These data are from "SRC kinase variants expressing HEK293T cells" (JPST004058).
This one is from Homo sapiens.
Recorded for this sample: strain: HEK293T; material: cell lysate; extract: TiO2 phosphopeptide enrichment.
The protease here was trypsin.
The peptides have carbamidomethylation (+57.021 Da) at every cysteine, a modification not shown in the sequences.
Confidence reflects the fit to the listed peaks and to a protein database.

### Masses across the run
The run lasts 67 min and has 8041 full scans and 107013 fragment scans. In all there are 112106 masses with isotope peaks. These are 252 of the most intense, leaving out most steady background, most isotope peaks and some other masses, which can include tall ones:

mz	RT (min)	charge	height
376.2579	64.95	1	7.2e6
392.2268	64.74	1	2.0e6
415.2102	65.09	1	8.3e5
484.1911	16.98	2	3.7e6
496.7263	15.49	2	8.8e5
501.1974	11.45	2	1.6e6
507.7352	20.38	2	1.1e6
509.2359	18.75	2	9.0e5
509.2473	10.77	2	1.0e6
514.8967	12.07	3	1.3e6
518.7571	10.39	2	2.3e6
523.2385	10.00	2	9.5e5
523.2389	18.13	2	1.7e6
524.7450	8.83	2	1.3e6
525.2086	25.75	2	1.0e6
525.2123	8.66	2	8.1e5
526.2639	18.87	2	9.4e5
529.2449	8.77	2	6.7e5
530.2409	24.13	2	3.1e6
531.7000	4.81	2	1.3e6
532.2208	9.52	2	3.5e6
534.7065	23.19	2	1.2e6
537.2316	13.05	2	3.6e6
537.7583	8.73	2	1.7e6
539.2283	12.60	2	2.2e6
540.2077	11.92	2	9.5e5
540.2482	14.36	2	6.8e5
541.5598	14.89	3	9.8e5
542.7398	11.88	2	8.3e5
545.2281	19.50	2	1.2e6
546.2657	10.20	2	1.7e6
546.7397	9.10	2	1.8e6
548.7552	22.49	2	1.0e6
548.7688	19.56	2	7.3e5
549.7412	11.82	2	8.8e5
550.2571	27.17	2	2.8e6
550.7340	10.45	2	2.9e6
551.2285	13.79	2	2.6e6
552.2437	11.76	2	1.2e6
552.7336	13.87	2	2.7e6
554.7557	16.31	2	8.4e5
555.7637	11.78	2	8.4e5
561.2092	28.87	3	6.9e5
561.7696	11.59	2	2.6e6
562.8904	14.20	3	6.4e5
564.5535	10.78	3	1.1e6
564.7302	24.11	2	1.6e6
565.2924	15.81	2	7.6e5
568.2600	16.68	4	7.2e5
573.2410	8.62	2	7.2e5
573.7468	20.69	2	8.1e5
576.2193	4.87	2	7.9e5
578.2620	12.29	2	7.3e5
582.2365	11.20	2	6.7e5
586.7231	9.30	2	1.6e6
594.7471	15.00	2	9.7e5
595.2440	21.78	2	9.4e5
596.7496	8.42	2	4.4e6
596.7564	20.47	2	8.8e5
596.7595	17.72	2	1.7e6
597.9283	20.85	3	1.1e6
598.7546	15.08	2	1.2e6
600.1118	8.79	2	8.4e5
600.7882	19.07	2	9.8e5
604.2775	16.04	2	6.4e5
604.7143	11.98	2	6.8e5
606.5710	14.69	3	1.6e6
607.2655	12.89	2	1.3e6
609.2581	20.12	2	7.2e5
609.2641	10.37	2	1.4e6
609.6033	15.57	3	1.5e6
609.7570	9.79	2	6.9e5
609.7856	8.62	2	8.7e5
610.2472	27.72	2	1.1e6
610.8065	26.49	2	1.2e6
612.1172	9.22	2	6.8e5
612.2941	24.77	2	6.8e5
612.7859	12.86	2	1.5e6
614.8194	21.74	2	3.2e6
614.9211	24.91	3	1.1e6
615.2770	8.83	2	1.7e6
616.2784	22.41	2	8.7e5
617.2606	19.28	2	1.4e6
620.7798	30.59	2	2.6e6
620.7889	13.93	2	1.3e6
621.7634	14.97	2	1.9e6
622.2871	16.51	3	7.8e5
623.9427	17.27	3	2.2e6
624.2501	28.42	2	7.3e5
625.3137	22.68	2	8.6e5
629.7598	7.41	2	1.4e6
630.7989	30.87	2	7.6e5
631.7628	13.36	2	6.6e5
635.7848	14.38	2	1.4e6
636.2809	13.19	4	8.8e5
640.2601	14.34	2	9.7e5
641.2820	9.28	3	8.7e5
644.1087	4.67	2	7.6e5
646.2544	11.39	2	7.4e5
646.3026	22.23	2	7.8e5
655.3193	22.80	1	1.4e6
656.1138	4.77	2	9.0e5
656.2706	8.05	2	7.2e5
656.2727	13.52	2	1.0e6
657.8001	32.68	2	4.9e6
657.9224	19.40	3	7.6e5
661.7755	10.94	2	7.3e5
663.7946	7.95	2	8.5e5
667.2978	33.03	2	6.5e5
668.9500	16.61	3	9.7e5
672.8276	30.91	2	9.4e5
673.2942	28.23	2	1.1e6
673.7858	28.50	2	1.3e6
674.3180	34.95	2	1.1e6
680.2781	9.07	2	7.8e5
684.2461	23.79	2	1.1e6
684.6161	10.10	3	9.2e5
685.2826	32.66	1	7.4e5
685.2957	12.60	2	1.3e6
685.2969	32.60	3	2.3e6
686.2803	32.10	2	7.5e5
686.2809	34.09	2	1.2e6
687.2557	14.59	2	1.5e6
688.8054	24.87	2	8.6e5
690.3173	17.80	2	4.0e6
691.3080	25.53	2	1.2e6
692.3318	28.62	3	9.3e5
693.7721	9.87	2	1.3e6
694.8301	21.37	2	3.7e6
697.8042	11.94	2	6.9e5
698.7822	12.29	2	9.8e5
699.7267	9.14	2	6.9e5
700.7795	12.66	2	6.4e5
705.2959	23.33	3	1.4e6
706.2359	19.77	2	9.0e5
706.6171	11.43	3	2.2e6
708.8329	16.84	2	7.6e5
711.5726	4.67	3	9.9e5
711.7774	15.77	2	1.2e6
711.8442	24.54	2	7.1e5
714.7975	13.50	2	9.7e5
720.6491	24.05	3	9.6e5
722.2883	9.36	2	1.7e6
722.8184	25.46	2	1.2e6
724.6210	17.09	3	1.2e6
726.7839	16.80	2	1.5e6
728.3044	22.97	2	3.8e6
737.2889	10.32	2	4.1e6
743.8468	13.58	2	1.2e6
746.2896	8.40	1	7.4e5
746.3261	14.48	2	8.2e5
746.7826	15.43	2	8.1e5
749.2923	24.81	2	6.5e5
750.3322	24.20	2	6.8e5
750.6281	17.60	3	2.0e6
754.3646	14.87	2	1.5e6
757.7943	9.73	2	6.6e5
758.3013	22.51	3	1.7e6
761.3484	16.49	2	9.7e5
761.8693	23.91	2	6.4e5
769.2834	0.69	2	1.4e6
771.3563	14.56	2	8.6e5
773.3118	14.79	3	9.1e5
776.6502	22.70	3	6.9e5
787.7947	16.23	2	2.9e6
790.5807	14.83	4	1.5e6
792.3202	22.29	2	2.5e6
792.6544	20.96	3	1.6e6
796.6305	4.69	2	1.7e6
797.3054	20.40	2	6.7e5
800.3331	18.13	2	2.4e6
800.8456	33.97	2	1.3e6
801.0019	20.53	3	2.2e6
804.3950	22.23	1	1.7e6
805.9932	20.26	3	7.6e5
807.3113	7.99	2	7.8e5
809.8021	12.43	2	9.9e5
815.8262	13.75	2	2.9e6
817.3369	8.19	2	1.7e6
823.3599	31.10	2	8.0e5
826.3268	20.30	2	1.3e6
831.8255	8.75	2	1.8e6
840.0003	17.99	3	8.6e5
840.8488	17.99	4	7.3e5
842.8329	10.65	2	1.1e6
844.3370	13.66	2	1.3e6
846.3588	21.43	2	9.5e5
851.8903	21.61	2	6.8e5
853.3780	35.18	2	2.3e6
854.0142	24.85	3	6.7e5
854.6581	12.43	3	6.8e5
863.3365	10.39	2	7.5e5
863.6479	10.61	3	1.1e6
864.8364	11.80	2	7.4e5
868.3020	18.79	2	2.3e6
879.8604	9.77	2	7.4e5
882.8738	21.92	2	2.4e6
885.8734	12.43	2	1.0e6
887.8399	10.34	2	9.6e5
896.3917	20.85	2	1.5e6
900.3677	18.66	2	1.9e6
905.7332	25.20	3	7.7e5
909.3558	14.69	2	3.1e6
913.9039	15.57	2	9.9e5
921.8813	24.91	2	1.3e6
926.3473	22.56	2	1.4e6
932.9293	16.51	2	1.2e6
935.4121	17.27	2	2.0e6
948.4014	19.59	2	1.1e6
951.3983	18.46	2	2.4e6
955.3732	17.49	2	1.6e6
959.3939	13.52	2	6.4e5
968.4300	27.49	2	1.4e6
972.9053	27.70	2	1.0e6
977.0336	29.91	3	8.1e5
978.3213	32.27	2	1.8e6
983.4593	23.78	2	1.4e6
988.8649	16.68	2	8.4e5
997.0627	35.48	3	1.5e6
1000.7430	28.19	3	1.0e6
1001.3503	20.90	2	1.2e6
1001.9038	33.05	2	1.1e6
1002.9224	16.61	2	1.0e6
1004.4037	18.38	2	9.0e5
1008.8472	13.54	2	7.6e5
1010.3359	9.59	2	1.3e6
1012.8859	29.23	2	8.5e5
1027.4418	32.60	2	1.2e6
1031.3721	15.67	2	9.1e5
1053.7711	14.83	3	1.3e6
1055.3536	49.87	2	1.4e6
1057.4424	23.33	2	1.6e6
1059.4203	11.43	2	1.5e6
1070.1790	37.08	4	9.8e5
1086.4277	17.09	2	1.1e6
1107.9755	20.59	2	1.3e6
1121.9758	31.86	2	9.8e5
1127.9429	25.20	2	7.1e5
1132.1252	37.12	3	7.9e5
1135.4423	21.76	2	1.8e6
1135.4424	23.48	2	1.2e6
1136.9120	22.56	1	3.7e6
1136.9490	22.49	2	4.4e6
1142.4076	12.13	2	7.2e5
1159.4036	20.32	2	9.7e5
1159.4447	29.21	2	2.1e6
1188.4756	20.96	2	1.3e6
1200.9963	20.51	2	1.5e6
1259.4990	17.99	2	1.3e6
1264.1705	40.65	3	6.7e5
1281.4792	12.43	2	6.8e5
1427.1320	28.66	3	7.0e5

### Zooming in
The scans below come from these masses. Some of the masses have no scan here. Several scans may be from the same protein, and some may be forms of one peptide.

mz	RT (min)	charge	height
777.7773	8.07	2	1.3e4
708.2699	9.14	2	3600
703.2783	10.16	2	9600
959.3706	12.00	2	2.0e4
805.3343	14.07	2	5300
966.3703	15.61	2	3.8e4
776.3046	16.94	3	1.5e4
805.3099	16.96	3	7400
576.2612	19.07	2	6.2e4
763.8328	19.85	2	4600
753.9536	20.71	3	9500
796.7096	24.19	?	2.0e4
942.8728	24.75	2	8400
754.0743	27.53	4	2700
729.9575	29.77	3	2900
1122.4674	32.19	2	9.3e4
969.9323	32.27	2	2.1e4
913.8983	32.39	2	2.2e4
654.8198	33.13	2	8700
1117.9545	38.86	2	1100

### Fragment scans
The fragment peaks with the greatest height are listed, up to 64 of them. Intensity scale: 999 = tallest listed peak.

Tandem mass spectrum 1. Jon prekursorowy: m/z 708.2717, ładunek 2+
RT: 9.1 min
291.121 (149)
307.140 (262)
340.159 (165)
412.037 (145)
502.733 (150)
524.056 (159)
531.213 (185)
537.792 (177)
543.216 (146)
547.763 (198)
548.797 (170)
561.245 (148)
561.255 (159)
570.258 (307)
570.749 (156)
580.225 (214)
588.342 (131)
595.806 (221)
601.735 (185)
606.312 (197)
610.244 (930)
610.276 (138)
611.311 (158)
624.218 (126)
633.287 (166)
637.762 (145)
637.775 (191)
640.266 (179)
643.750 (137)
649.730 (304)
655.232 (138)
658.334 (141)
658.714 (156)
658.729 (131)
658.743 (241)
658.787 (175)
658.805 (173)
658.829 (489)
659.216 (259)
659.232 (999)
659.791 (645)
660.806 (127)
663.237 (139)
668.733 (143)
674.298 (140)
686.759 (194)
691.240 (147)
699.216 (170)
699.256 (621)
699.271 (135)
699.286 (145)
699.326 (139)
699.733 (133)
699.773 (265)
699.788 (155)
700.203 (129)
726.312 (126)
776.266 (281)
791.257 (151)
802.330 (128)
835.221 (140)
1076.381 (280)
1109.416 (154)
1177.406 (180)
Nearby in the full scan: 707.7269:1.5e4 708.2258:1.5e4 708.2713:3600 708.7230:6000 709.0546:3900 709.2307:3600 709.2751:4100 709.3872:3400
Labelled peaks: 307.14 [y2 +CK]; 776.27 [y5 +PY(ph)E]; 1076.38 [y8 +GEN]; 1177.41 [y9 +T]; 340.16 [b3 +THT]; 640.27 [b6 +GEN]; 1109.42 [b9 +PY(ph)E]; 699.26 [p-18^2]
Peptide: THTGENPY(ph)ECK
ID confidence: high
From: Zinc finger protein 799 (ZNF799, Q96GE5) (or a close relative)

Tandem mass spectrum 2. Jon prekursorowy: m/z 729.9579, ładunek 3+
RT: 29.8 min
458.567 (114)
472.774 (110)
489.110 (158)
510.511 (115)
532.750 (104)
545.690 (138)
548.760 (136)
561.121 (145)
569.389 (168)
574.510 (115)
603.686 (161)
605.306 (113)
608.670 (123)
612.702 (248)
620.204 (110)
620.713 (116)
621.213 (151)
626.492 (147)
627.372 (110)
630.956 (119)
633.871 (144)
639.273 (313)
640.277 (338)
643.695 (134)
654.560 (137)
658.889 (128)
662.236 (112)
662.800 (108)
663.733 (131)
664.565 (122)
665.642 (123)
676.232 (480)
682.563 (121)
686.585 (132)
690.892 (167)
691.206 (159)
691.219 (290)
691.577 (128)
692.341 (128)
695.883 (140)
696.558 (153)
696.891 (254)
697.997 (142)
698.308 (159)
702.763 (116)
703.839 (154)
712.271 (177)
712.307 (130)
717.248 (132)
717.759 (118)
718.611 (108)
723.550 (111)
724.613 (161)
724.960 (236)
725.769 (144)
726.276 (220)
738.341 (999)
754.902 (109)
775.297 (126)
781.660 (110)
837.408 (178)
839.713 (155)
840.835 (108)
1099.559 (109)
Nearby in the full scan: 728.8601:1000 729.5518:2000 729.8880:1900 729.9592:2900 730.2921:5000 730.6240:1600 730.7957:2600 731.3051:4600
Labelled peaks: 639.27 [y5]; 738.34 [y6 +V]; 837.41 [y7 +V]; 662.80 [y11^2]; 676.23 [b11^2]; 725.77 [b12^2 +V]; 775.30 [b13^2 +V]; 603.69 [b10-17^2]; 717.25 [b12-17^2]; 726.28 [b12^2 M+1]
Peptide: QTRS(ph)S(ph)GSETEQVVDFSDR
ID confidence: very low
Other contenders: QTRS(ph)SGS(ph)ETEQVVDFSDR [very low]; QTRSS(ph)GS(ph)ETEQVVDFSDR [very low]; QTRS(ph)SGSET(ph)EQVVDFSDR [very low]
Same sequence; the site is what is uncertain.
From: Histone acetyltransferase KAT7 (KAT7, O95251), if the peptide is right

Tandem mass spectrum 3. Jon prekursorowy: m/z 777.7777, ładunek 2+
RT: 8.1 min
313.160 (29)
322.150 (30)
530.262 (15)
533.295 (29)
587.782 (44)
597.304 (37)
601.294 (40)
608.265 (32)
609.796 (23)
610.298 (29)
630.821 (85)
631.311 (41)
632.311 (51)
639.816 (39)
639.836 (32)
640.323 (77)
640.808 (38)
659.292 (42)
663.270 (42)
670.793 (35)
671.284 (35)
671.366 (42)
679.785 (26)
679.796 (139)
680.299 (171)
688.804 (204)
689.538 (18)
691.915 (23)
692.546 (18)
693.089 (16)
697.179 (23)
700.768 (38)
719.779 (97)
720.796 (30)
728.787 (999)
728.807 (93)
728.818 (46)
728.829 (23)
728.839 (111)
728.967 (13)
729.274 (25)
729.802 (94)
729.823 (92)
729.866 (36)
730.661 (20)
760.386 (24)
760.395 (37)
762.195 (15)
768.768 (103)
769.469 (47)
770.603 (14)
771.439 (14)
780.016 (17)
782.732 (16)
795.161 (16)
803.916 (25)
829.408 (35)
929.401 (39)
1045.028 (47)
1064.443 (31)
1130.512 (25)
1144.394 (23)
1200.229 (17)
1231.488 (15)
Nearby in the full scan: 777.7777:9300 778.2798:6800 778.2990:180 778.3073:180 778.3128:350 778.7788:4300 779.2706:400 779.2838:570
Labelled peaks: none made
Peptide: no reliable match

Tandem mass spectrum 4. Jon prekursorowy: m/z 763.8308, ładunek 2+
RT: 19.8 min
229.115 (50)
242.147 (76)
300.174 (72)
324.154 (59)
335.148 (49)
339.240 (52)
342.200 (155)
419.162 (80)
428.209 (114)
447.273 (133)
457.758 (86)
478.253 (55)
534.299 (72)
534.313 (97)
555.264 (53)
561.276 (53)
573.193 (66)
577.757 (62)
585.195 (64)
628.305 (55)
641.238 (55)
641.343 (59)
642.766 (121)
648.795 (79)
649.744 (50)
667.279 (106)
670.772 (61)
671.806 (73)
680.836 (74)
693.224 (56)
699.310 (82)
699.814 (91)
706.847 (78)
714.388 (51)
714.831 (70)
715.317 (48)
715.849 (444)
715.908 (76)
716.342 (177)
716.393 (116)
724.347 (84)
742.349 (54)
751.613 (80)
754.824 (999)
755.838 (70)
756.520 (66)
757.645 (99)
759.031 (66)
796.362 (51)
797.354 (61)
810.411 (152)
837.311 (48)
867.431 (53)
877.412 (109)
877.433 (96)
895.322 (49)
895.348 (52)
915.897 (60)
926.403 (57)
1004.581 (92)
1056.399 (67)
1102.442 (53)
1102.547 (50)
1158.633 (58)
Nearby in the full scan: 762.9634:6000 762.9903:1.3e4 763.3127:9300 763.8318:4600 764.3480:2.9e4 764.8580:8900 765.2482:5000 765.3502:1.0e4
Labelled peaks: 447.27 [y4]; 534.30 [y5 +S]; 810.41 [y7 +EF]; 867.43 [y8 +G]; 642.77 [y11^2 +Y(ph)SS]; 699.31 [y12^2 +L]; 573.19 [b4]; 754.82 [p-18^2]; 699.81 [y12^2 M+1]
Peptide: ELY(ph)SSGEFSSGRK
ID confidence: high
Other contenders: ELYS(ph)SGEFSSGRK [very low]
Same sequence; the site is what is uncertain.
From: Integrator complex subunit 4 (INTS4, Q96HW7)

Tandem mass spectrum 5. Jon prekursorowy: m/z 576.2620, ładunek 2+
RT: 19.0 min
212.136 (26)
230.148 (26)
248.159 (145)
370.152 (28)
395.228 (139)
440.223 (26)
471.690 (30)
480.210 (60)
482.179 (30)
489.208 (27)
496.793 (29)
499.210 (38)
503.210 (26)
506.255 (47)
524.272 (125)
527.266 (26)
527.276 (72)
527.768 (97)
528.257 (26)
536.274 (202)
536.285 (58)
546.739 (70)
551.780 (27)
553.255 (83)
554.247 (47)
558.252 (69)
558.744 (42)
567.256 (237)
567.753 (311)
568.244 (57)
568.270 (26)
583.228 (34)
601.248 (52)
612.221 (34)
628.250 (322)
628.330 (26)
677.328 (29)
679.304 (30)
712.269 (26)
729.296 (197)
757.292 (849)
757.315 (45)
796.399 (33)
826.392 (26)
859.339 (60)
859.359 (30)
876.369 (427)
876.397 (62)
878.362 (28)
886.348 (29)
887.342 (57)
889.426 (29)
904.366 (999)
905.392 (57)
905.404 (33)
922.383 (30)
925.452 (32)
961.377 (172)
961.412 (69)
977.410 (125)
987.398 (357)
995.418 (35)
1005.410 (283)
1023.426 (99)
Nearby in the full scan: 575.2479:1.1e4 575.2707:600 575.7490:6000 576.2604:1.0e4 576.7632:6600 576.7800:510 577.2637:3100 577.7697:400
Labelled peaks: 248.16 [y2 +TK]; 395.23 [y3 +F]; 524.27 [y4 +E]; 995.42 [y7 +VY(ph)E]; 499.21 [b3 +RVY(ph)]; 628.25 [b4 +E]; 757.29 [b5 +E]; 904.37 [b6 +F]; 1005.41 [b7 +T]; 503.21 [b7^2]; 230.15 [y2-18]; 506.26 [y4-18]; 977.41 [y7-18]; 489.21 [y7-18^2]; 482.18 [b3-17]; 886.35 [b6-18]; 887.34 [b6-17]; 987.40 [b7-18]; 729.30 [a5]; 876.37 [a6]; 527.28 [p-98^2]; 567.26 [p-18^2]; 567.75 [p-17^2]
Peptide: RVY(ph)EEFTK
ID confidence: very high
From: Integrator complex subunit 4 (INTS4, Q96HW7)

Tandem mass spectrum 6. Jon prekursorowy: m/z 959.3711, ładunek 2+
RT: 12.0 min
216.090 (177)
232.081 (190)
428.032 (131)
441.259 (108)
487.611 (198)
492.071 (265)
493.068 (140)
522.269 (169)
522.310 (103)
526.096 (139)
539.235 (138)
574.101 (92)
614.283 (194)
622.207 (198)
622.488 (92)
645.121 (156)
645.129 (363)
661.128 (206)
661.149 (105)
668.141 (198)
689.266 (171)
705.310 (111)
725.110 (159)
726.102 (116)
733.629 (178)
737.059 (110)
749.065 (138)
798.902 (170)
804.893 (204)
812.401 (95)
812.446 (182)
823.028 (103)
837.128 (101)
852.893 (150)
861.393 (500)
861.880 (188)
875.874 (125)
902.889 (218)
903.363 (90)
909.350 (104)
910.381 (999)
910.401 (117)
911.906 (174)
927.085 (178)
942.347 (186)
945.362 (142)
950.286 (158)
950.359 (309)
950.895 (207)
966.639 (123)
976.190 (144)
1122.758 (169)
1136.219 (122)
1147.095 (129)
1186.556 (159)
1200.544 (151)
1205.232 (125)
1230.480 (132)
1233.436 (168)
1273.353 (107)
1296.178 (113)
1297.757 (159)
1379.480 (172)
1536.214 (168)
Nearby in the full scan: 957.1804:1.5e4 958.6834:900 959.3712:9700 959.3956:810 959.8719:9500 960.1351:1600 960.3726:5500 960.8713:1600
Labelled peaks: 522.27 [y4]; 689.27 [y5 +S(ph)]; 1379.48 [y13]; 539.24 [b4]; 441.26 [b4-98]; 705.31 [b6-98]; 910.38 [p-98^2]; 950.36 [p-18^2]
Peptide: SRKS(ph)PS(ph)PAGGGSS(ph)PYSR
ID confidence: very low
Other contenders: S(ph)RKSPS(ph)PAGGGSS(ph)PYSR [very low]; SRKS(ph)PSPAGGGS(ph)S(ph)PYSR [very low]; SRKS(ph)PS(ph)PAGGGSSPY(ph)SR [very low]
Same sequence; the site is what is uncertain.
From: Cyclin-dependent kinase 13 (CDK13, Q14004), if the peptide is right

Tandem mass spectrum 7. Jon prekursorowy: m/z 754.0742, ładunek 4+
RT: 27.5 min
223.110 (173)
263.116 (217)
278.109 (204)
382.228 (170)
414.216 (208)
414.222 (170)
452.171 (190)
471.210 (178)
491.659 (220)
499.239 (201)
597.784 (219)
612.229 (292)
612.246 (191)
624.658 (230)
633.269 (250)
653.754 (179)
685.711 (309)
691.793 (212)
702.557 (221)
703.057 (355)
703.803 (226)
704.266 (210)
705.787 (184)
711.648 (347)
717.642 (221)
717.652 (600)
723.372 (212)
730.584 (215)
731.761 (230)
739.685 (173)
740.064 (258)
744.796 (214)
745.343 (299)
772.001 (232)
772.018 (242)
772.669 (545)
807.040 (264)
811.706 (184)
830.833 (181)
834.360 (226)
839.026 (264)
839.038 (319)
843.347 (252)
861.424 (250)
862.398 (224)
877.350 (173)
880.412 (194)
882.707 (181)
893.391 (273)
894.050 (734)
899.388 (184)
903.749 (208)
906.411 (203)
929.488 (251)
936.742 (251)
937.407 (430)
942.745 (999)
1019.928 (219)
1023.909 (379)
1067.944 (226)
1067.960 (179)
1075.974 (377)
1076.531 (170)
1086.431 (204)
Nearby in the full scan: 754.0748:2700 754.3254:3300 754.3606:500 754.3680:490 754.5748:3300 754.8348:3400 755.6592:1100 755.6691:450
Labelled peaks: 414.22 [y7^2]; 899.39 [y16^2]; 1075.97 [y19^2 +PQQ]; 717.65 [y19^3]; 772.00 [y20^3 +Y]; 839.03 [y22^3 +NS]; 893.39 [y23^3 +Y]; 723.37 [y6-17]
Peptide: GMFYNSYPQQDGKS(ph)DGTETSTNLHQK
ID confidence: very low
Other contenders: GMFYNSYPQQDGKSDGT(ph)ETSTNLHQK [very low]; GMFYNSYPQQDGKSDGTET(ph)STNLHQK [very low]; GMFYNSYPQQDGKSDGTETS(ph)TNLHQK [very low]
Same sequence; the site is what is uncertain.
From: Prolyl endopeptidase (PREP, P48147), if the peptide is right

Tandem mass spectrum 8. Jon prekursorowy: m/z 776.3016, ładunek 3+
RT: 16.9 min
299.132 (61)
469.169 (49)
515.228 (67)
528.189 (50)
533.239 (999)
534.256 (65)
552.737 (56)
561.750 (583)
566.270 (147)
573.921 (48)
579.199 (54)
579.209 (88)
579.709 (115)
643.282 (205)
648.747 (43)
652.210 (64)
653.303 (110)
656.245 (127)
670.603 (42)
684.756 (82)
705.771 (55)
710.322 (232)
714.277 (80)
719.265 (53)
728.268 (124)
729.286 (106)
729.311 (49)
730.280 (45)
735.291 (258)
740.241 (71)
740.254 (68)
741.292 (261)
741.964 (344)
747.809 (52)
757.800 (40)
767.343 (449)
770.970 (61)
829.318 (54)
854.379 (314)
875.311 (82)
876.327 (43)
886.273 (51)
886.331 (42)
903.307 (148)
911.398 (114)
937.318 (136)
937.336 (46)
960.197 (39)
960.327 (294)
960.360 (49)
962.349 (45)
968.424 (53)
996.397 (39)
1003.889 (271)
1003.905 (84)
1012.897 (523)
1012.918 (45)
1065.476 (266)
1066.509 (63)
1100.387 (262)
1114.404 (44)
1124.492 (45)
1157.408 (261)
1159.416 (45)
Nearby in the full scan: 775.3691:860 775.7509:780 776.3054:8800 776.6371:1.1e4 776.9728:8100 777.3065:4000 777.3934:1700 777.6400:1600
Labelled peaks: none made
Peptide: unassigned

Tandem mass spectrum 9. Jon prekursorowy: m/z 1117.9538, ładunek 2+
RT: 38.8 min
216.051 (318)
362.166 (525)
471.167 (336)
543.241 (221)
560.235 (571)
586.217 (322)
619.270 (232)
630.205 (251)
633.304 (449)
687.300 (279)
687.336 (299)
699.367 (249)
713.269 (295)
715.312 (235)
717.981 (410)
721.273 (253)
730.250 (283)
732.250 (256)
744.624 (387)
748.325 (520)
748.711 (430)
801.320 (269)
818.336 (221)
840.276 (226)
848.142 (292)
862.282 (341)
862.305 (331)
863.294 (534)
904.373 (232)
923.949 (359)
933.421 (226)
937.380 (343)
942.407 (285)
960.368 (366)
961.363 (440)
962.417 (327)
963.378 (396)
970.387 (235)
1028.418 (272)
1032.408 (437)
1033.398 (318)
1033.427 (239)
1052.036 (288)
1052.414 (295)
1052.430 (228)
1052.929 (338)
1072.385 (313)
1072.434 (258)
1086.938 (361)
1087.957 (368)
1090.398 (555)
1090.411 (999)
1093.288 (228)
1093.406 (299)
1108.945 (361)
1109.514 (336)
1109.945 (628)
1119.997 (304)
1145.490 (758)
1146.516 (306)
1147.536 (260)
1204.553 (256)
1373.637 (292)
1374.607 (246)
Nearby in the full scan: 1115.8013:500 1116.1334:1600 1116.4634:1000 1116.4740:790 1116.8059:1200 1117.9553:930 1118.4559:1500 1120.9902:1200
Labelled peaks: 362.17 [y4]; 619.27 [y6 +QE]; 862.31 [y7 +Y(ph)]; 961.36 [y8 +V]; 1090.41 [y9 +E]; 560.24 [b5]; 818.34 [b7 +EE]; 1032.41 [b9 +DV]; 1145.49 [b10 +I]; 1373.64 [b12 +EV]; 1072.39 [y9-18]; 1108.95 [p-18^2]; 471.17 [internal VY(ph)Q]
Peptide: ELGMEEEDVIEVY(ph)QEQTGG
ID confidence: high
From: Small ubiquitin-related modifier 1 (SUMO1, P63165)

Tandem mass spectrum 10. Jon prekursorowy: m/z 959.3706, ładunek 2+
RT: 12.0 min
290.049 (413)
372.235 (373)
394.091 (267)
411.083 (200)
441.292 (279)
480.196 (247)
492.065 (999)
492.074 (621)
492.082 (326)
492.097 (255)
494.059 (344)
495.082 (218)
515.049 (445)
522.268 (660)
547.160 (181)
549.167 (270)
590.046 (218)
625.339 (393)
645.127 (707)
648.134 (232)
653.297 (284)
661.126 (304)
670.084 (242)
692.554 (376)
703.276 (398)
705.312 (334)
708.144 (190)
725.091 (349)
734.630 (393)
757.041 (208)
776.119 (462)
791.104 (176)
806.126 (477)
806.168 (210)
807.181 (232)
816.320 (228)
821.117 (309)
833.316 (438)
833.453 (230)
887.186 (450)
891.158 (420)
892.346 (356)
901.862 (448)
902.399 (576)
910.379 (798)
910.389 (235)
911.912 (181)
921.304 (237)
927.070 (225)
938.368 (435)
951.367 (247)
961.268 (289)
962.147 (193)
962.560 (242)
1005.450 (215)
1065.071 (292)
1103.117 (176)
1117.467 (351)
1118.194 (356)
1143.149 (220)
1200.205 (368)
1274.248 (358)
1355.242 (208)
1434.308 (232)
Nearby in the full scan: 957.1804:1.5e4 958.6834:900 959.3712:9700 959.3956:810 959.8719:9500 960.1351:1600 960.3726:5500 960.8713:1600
Labelled peaks: 522.27 [y4]; 372.24 [b3 +SRK]; 1005.45 [b10]; 625.34 [b6-98]; 705.31 [b6-18]; 910.38 [p-98^2]
Peptide: SRKSPS(ph)PAGGGS(ph)S(ph)PYSR
ID confidence: very low
Other contenders: SRKS(ph)PSPAGGGS(ph)S(ph)PYSR [very low]; SRKS(ph)PS(ph)PAGGGSS(ph)PYSR [very low]; S(ph)RKSPSPAGGGS(ph)S(ph)PYSR [very low]
Same sequence; the site is what is uncertain.
From: Cyclin-dependent kinase 13 (CDK13, Q14004), if the peptide is right

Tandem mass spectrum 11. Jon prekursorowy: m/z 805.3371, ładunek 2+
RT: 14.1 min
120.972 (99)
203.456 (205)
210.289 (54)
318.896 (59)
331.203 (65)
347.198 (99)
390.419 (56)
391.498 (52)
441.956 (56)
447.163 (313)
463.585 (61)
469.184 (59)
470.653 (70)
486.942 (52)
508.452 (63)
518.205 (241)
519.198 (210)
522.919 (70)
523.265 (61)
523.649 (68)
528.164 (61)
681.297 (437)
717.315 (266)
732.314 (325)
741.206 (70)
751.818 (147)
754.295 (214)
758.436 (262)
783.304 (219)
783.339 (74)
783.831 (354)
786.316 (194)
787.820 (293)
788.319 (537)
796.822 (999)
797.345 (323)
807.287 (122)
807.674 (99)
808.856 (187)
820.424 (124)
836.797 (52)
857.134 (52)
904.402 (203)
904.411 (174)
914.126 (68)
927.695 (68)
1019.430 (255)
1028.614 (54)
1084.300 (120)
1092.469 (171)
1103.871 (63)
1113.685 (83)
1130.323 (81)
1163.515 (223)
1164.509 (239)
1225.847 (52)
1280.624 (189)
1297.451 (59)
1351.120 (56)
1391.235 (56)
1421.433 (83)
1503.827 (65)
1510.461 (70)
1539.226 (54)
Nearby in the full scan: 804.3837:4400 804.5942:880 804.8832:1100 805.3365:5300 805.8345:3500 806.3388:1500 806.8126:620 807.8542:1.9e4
Labelled peaks: 732.31 [y5]; 904.40 [y7 +TA]; 1092.47 [y9 +GM]; 1163.52 [y10 +A]; 447.16 [b4]; 518.21 [b5 +A]; 786.32 [y6-17]; 681.30 [y12-17^2]; 796.82 [p-17^2]; 1164.51 [y10 M+1]
Peptide: CASQAGMTAY(ph)GTRR
ID confidence: moderate
Other contenders: CASQAGMTAYGT(ph)RR [very low]
Same sequence; the site is what is uncertain.
From: Calponin-3 (CNN3, Q15417)

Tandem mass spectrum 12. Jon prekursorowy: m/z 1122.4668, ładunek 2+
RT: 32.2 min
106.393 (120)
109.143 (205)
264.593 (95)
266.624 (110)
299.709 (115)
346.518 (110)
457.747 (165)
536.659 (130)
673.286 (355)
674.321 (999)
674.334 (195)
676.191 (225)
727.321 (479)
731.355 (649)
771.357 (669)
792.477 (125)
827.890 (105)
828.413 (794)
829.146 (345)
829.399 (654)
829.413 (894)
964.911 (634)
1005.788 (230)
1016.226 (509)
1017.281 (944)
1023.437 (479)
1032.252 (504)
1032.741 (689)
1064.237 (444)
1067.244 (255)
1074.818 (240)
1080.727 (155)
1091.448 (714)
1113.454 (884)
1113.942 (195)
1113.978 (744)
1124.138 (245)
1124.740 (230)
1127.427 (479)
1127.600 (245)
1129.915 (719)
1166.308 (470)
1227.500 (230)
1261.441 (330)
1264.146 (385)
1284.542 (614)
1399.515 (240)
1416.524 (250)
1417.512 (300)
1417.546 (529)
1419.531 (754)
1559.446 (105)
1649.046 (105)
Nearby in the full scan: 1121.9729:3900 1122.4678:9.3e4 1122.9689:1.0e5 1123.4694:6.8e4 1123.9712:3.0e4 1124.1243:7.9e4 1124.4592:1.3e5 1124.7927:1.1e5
Labelled peaks: none made
Peptide: FIQQTYPSGGEEQAQY(ph)CR at M+2
ID confidence: very low
Other contenders: AENNSEVGASGY(ph)GVPGPTWDR at M+1 [very low]; FIQQTY(ph)PSGGEEQAQYCR at M+2 [very low]; FIQQT(ph)YPSGGEEQAQYCR at M+2 [very low]
From: Programmed cell death 6-interacting protein (PDCD6IP, Q8WUM4), if the peptide is right

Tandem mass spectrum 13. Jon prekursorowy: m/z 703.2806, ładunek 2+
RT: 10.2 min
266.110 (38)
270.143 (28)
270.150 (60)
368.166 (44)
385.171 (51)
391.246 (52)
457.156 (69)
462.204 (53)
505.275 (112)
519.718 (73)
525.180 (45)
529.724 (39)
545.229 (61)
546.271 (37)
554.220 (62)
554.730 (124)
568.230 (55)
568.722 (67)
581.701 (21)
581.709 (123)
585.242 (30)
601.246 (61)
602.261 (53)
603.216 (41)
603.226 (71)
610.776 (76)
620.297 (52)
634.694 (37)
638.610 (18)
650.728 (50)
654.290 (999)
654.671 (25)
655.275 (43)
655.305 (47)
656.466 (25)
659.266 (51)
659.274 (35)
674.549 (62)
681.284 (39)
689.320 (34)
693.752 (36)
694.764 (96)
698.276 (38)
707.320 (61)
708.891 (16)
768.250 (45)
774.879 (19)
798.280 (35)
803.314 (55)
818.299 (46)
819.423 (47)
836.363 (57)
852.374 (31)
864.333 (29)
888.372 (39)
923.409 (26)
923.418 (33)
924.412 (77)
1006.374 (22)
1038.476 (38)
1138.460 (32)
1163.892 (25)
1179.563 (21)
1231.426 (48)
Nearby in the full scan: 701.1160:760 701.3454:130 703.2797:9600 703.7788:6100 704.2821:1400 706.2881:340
Labelled peaks: none made
Peptide: no confident match

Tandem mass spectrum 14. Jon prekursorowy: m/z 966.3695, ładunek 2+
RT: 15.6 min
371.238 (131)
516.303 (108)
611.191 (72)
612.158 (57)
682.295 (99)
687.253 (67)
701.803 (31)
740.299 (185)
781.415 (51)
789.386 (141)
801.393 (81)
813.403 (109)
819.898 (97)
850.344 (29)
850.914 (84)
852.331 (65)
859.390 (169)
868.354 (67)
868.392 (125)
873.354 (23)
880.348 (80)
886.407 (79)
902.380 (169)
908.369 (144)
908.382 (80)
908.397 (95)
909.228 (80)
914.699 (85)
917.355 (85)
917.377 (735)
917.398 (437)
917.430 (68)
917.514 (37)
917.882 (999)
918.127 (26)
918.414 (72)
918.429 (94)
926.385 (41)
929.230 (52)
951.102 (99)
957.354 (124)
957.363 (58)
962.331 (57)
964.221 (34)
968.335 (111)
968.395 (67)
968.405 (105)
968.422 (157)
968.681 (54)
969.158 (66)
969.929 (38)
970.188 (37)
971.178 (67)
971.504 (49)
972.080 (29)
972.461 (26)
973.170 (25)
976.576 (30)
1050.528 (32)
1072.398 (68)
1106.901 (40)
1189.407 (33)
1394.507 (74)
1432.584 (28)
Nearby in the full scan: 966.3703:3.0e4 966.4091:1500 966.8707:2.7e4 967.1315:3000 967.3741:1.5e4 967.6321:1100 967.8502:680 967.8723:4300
Labelled peaks: 371.24 [y3 +PVR]; 740.30 [y6 +DSS(ph)]; 868.35 [y7 +Q]; 682.30 [b6]; 1394.51 [b12]; 850.34 [y7-18]; 880.35 [b8-17]; 917.38 [p-98^2]; 957.36 [p-18^2]
Peptide: S(ph)SARLSQSS(ph)QDSS(ph)PVR
ID confidence: very low
Other contenders: SS(ph)ARLSQSS(ph)QDSS(ph)PVR [very low]; SSARLS(ph)QSS(ph)QDSS(ph)PVR [very low]; S(ph)SARLSQS(ph)SQDSS(ph)PVR [very low]
Same sequence; the site is what is uncertain.
From: Histone acetyltransferase KAT7 (KAT7, O95251), if the peptide is right

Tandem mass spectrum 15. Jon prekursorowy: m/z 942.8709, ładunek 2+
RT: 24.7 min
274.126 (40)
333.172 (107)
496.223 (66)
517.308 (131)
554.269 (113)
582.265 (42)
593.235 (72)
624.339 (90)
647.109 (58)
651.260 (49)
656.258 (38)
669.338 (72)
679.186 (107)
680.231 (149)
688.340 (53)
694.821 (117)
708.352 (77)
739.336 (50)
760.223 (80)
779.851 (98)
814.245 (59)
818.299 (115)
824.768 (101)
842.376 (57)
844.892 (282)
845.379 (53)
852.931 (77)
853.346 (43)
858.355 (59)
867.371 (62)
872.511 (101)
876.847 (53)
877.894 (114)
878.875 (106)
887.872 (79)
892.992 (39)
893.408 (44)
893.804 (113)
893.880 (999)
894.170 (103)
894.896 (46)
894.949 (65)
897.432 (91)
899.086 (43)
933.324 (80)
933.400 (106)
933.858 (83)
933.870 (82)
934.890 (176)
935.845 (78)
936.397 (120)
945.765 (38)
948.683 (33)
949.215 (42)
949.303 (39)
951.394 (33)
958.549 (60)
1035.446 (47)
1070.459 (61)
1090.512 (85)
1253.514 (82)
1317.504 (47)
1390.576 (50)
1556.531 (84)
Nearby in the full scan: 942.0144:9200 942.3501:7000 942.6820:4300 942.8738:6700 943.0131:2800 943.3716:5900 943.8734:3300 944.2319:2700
Labelled peaks: 517.31 [y3 +WRR]; 858.36 [y6 +SSS(ph)]; 680.23 [b7]; 554.27 [y9-98^2]; 876.85 [y14-18^2]; 842.38 [b9-98]; 893.88 [p-98^2]; 933.86 [p-18^2]
Peptide: GGDVSPS(ph)PYSSSS(ph)WRR
ID confidence: very low
Other contenders: GGDVS(ph)PSPYSSSS(ph)WRR [very low]; GGDVSPS(ph)PYSS(ph)SSWRR [very low]; GGDVSPS(ph)PYSSS(ph)SWRR [very low]
Same sequence; the site is what is uncertain.
From: Cyclin-dependent kinase 13 (CDK13, Q14004), if the peptide is right

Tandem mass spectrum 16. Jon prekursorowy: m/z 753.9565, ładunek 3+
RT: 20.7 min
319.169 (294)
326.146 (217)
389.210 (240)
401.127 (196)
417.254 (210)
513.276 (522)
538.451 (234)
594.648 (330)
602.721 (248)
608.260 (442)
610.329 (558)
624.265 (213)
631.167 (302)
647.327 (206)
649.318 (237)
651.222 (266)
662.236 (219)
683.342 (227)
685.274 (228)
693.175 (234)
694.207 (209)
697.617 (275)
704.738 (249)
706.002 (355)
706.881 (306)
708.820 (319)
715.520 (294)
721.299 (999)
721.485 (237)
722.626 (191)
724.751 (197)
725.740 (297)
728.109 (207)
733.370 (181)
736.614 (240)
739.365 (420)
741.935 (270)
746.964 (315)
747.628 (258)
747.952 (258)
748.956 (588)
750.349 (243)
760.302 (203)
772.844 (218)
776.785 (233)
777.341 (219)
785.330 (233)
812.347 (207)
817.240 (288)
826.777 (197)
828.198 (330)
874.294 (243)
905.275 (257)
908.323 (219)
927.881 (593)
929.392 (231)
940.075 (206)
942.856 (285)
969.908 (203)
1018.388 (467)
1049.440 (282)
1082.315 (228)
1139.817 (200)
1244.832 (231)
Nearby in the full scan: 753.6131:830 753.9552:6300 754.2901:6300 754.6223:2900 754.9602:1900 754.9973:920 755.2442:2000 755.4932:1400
Labelled peaks: 513.28 [y5]; 610.33 [y6 +P]; 777.34 [y7 +S(ph)]; 1018.39 [y18^2]; 326.15 [b3 +SHT]; 874.29 [b15^2]; 760.30 [y7-17]; 776.79 [b14-98^2]; 721.30 [p-98^3]; 747.95 [p-18^3]
Peptide: SHTPSFTSCSS(ph)SHS(ph)PPGPSR
ID confidence: very low
Other contenders: SHTPSFTSCSSS(ph)HS(ph)PPGPSR [very low]; SHTPSFTSCS(ph)SSHS(ph)PPGPSR [very low]; SHTPS(ph)FTSCSSSHS(ph)PPGPSR [very low]
Same sequence; the site is what is uncertain.
From: RNA-binding protein 20 (RBM20, Q5T481), if the peptide is right

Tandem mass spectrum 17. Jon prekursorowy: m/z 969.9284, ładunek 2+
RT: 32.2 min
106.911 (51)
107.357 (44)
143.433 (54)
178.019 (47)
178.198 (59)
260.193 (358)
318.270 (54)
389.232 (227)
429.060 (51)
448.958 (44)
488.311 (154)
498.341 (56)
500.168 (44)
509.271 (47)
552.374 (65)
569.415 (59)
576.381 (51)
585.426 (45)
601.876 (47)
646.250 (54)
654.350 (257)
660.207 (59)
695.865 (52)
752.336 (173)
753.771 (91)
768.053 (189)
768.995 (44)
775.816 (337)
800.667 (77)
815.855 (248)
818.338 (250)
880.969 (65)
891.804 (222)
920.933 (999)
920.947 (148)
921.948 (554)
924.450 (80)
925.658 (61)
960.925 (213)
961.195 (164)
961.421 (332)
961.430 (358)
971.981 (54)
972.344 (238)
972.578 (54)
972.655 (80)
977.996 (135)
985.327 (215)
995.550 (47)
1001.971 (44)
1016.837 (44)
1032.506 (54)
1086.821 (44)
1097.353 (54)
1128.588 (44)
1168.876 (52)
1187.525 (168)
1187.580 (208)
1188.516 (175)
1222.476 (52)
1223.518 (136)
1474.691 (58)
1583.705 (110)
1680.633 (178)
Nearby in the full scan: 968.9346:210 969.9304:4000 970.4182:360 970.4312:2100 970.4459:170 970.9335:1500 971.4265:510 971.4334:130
Labelled peaks: 260.19 [y2 +LK]; 488.31 [y4 +VE]; 961.43 [y7 +Y(ph)TE]; 1187.53 [y9 +PE]; 752.34 [b6]; 775.82 [b12^2]; 920.93 [p-98^2]; 960.93 [p-18^2]; 961.42 [p-17^2]
Peptide: SLEVRS(ph)PEY(ph)TEVELK
ID confidence: low
Other contenders: S(ph)LEVRSPEY(ph)TEVELK [low]
Same sequence; the site is what is uncertain.
From: RNA-binding protein 20 (RBM20, Q5T481)

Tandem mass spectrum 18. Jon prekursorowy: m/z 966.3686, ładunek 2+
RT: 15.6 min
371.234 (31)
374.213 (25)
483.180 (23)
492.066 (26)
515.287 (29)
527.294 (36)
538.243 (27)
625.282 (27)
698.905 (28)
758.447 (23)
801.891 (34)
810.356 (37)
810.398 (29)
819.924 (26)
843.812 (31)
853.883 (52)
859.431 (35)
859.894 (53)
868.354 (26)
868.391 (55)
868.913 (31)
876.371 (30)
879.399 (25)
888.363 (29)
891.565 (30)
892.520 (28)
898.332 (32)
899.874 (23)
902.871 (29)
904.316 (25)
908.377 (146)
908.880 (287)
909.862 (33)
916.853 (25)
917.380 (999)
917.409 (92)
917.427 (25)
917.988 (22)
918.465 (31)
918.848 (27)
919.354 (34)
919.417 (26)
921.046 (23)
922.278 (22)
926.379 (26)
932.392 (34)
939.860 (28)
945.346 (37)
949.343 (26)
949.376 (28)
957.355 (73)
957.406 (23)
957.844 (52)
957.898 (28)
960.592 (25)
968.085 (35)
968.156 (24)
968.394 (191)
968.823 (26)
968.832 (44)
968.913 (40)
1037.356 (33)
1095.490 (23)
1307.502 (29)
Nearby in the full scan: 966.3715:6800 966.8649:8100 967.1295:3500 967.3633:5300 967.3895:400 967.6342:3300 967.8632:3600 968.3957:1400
Labelled peaks: 371.23 [y3 +PVR]; 538.24 [y4 +S(ph)]; 625.28 [y5 +S]; 868.35 [y7 +QD]; 843.81 [y13^2]; 515.29 [b5]; 810.36 [b7 +S(ph)Q]; 527.29 [y5-98]; 917.38 [p-98^2]; 957.36 [p-18^2]; 957.84 [p-17^2]
Peptide: SSARLS(ph)QSS(ph)QDSS(ph)PVR
ID confidence: very low
Other contenders: SSARLS(ph)QS(ph)SQDSS(ph)PVR [very low]
Same sequence; the site is what is uncertain.
From: Histone acetyltransferase KAT7 (KAT7, O95251), if the peptide is right

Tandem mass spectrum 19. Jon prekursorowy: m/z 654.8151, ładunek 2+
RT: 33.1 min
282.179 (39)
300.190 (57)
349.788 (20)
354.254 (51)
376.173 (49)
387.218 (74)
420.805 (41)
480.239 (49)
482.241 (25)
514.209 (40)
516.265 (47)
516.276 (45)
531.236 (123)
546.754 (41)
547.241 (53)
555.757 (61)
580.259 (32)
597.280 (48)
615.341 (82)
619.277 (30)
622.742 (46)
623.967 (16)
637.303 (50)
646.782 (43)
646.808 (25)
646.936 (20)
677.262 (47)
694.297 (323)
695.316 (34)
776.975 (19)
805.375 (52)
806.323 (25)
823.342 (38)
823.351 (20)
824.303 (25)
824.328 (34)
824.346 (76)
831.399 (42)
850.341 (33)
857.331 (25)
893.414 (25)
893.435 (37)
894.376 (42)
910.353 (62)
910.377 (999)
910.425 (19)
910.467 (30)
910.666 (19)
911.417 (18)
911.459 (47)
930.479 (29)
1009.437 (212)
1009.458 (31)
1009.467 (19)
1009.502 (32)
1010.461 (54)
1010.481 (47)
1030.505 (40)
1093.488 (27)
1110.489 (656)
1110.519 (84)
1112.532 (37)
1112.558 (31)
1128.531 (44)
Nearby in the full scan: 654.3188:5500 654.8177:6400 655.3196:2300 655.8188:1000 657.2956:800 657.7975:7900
Labelled peaks: 531.24 [y3 +Y(ph)LR]; 694.30 [y4 +Y]; 823.34 [y5 +E]; 910.38 [y6 +S]; 1009.44 [y7 +V]; 1110.49 [y8 +T]; 555.76 [y8^2]; 300.19 [b3 +VVT]; 615.34 [b6 +VSE]; 514.21 [y3-17]; 677.26 [y4-17]; 806.32 [y5-17]; 547.24 [y8-17^2]; 282.18 [b3-18]
Peptide: VVTVSEYY(ph)LR
ID confidence: very high
From: G-patch domain and KOW motifs-containing protein (GPKOW, Q92917)

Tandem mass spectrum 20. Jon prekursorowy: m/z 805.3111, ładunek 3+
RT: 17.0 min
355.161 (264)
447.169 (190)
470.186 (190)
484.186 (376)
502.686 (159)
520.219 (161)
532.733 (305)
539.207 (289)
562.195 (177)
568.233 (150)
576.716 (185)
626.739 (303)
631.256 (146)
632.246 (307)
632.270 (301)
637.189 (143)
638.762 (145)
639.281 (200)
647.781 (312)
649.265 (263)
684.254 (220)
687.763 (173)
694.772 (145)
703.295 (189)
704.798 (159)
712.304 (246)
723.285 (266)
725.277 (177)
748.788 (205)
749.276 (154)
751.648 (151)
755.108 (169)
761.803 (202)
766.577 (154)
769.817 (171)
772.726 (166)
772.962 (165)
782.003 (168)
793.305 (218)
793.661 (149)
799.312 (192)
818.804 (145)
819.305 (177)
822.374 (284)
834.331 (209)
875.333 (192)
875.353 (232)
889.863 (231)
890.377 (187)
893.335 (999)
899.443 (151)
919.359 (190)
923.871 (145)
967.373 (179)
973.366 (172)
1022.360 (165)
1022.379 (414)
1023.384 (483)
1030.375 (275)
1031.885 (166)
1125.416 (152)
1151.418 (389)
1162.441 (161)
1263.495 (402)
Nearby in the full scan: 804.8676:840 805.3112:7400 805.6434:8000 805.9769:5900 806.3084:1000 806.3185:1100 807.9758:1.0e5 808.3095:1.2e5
Labelled peaks: 649.27 [y5]; 893.34 [y7 +ED]; 447.17 [y7^2]; 1022.38 [y8 +E]; 1151.42 [y9 +E]; 749.28 [b7]; 631.26 [y5-18]; 632.25 [y5-17]; 875.33 [y7-18]; 502.69 [y8-18^2]; 1023.38 [y8 M+1]
Peptide: ASCAEETDGGVEGEEEDKEEED
ID confidence: low
From: Isoform 10 of Fragile X messenger ribonucleoprotein 1 (FMR1, Q06787-10), if the peptide is right

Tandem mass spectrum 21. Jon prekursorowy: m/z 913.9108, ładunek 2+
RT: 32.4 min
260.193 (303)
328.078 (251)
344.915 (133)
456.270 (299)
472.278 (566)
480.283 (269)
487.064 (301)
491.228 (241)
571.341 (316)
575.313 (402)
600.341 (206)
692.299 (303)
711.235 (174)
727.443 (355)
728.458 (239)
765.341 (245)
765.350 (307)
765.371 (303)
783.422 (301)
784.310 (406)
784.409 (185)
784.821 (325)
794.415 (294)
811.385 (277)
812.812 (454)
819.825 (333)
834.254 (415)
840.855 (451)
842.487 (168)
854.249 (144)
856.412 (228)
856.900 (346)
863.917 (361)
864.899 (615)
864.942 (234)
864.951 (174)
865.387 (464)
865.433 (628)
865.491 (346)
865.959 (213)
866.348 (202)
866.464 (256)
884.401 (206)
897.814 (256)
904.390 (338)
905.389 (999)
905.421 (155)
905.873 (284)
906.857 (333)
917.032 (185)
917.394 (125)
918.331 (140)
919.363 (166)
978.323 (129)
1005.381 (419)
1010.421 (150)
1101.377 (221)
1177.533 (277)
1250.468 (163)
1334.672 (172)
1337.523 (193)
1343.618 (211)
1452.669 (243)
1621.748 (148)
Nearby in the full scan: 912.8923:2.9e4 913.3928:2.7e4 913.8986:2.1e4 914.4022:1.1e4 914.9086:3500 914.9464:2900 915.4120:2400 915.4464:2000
Labelled peaks: 260.19 [y2 +LK]; 472.28 [y4 +PD]; 571.34 [y5 +V]; 727.44 [y6 +R]; 842.49 [y7 +D]; 856.41 [y13^2]; 784.31 [b12^2]; 840.86 [b13^2 +L]; 328.08 [b3-17]; 1337.52 [b10-18]; 905.39 [p-17^2]
Peptide: DNDFIY(ph)HDRVPDLK
ID confidence: very high
From: Programmed cell death 6-interacting protein (PDCD6IP, Q8WUM4)

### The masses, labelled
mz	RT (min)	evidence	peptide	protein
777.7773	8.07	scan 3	unlabelled	-
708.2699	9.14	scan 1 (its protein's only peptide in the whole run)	THTGENPY(ph)ECK	ZNF799 (or a close relative) (rests on one peptide)
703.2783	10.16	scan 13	unlabelled	-
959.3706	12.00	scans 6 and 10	SRKS(ph)PS(ph)PAGGGSS(ph)PYSR (only a guess)	CDK13, if the peptide is right
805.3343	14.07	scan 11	CASQAGMTAY(ph)GTRR (site uncertain)	CNN3
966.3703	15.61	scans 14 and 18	SSARLS(ph)QSS(ph)QDSS(ph)PVR (only a guess)	KAT7, if the peptide is right
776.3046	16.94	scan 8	unlabelled	-
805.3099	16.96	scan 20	ASCAEETDGGVEGEEEDKEEED (uncertain)	FMR1, if the peptide is right
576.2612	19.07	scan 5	RVY(ph)EEFTK	INTS4
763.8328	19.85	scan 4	ELY(ph)SSGEFSSGRK (site uncertain)	INTS4
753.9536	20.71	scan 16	SHTPSFTSCSS(ph)SHS(ph)PPGPSR (only a guess)	RBM20, if the peptide is right
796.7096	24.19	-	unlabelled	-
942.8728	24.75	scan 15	GGDVSPS(ph)PYSSSS(ph)WRR (only a guess)	CDK13, if the peptide is right
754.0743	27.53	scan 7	GMFYNSYPQQDGKS(ph)DGTETSTNLHQK (only a guess)	PREP, if the peptide is right
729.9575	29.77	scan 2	QTRS(ph)S(ph)GSETEQVVDFSDR (only a guess)	KAT7, if the peptide is right
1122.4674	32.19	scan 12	FIQQTYPSGGEEQAQY(ph)CR at M+2 (only a guess)	PDCD6IP, if the peptide is right
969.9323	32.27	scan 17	SLEVRS(ph)PEY(ph)TEVELK (site uncertain)	RBM20
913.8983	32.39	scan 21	DNDFIY(ph)HDRVPDLK	PDCD6IP
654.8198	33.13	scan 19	VVTVSEYY(ph)LR	GPKOW
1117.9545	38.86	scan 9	ELGMEEEDVIEVY(ph)QEQTGG	SUMO1

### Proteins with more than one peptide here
- Scans 4 and 5: 2 peptides of Integrator complex subunit 4 (INTS4, Q96HW7). These scans cover residues 8-15 and 341-353 of its 963 residues.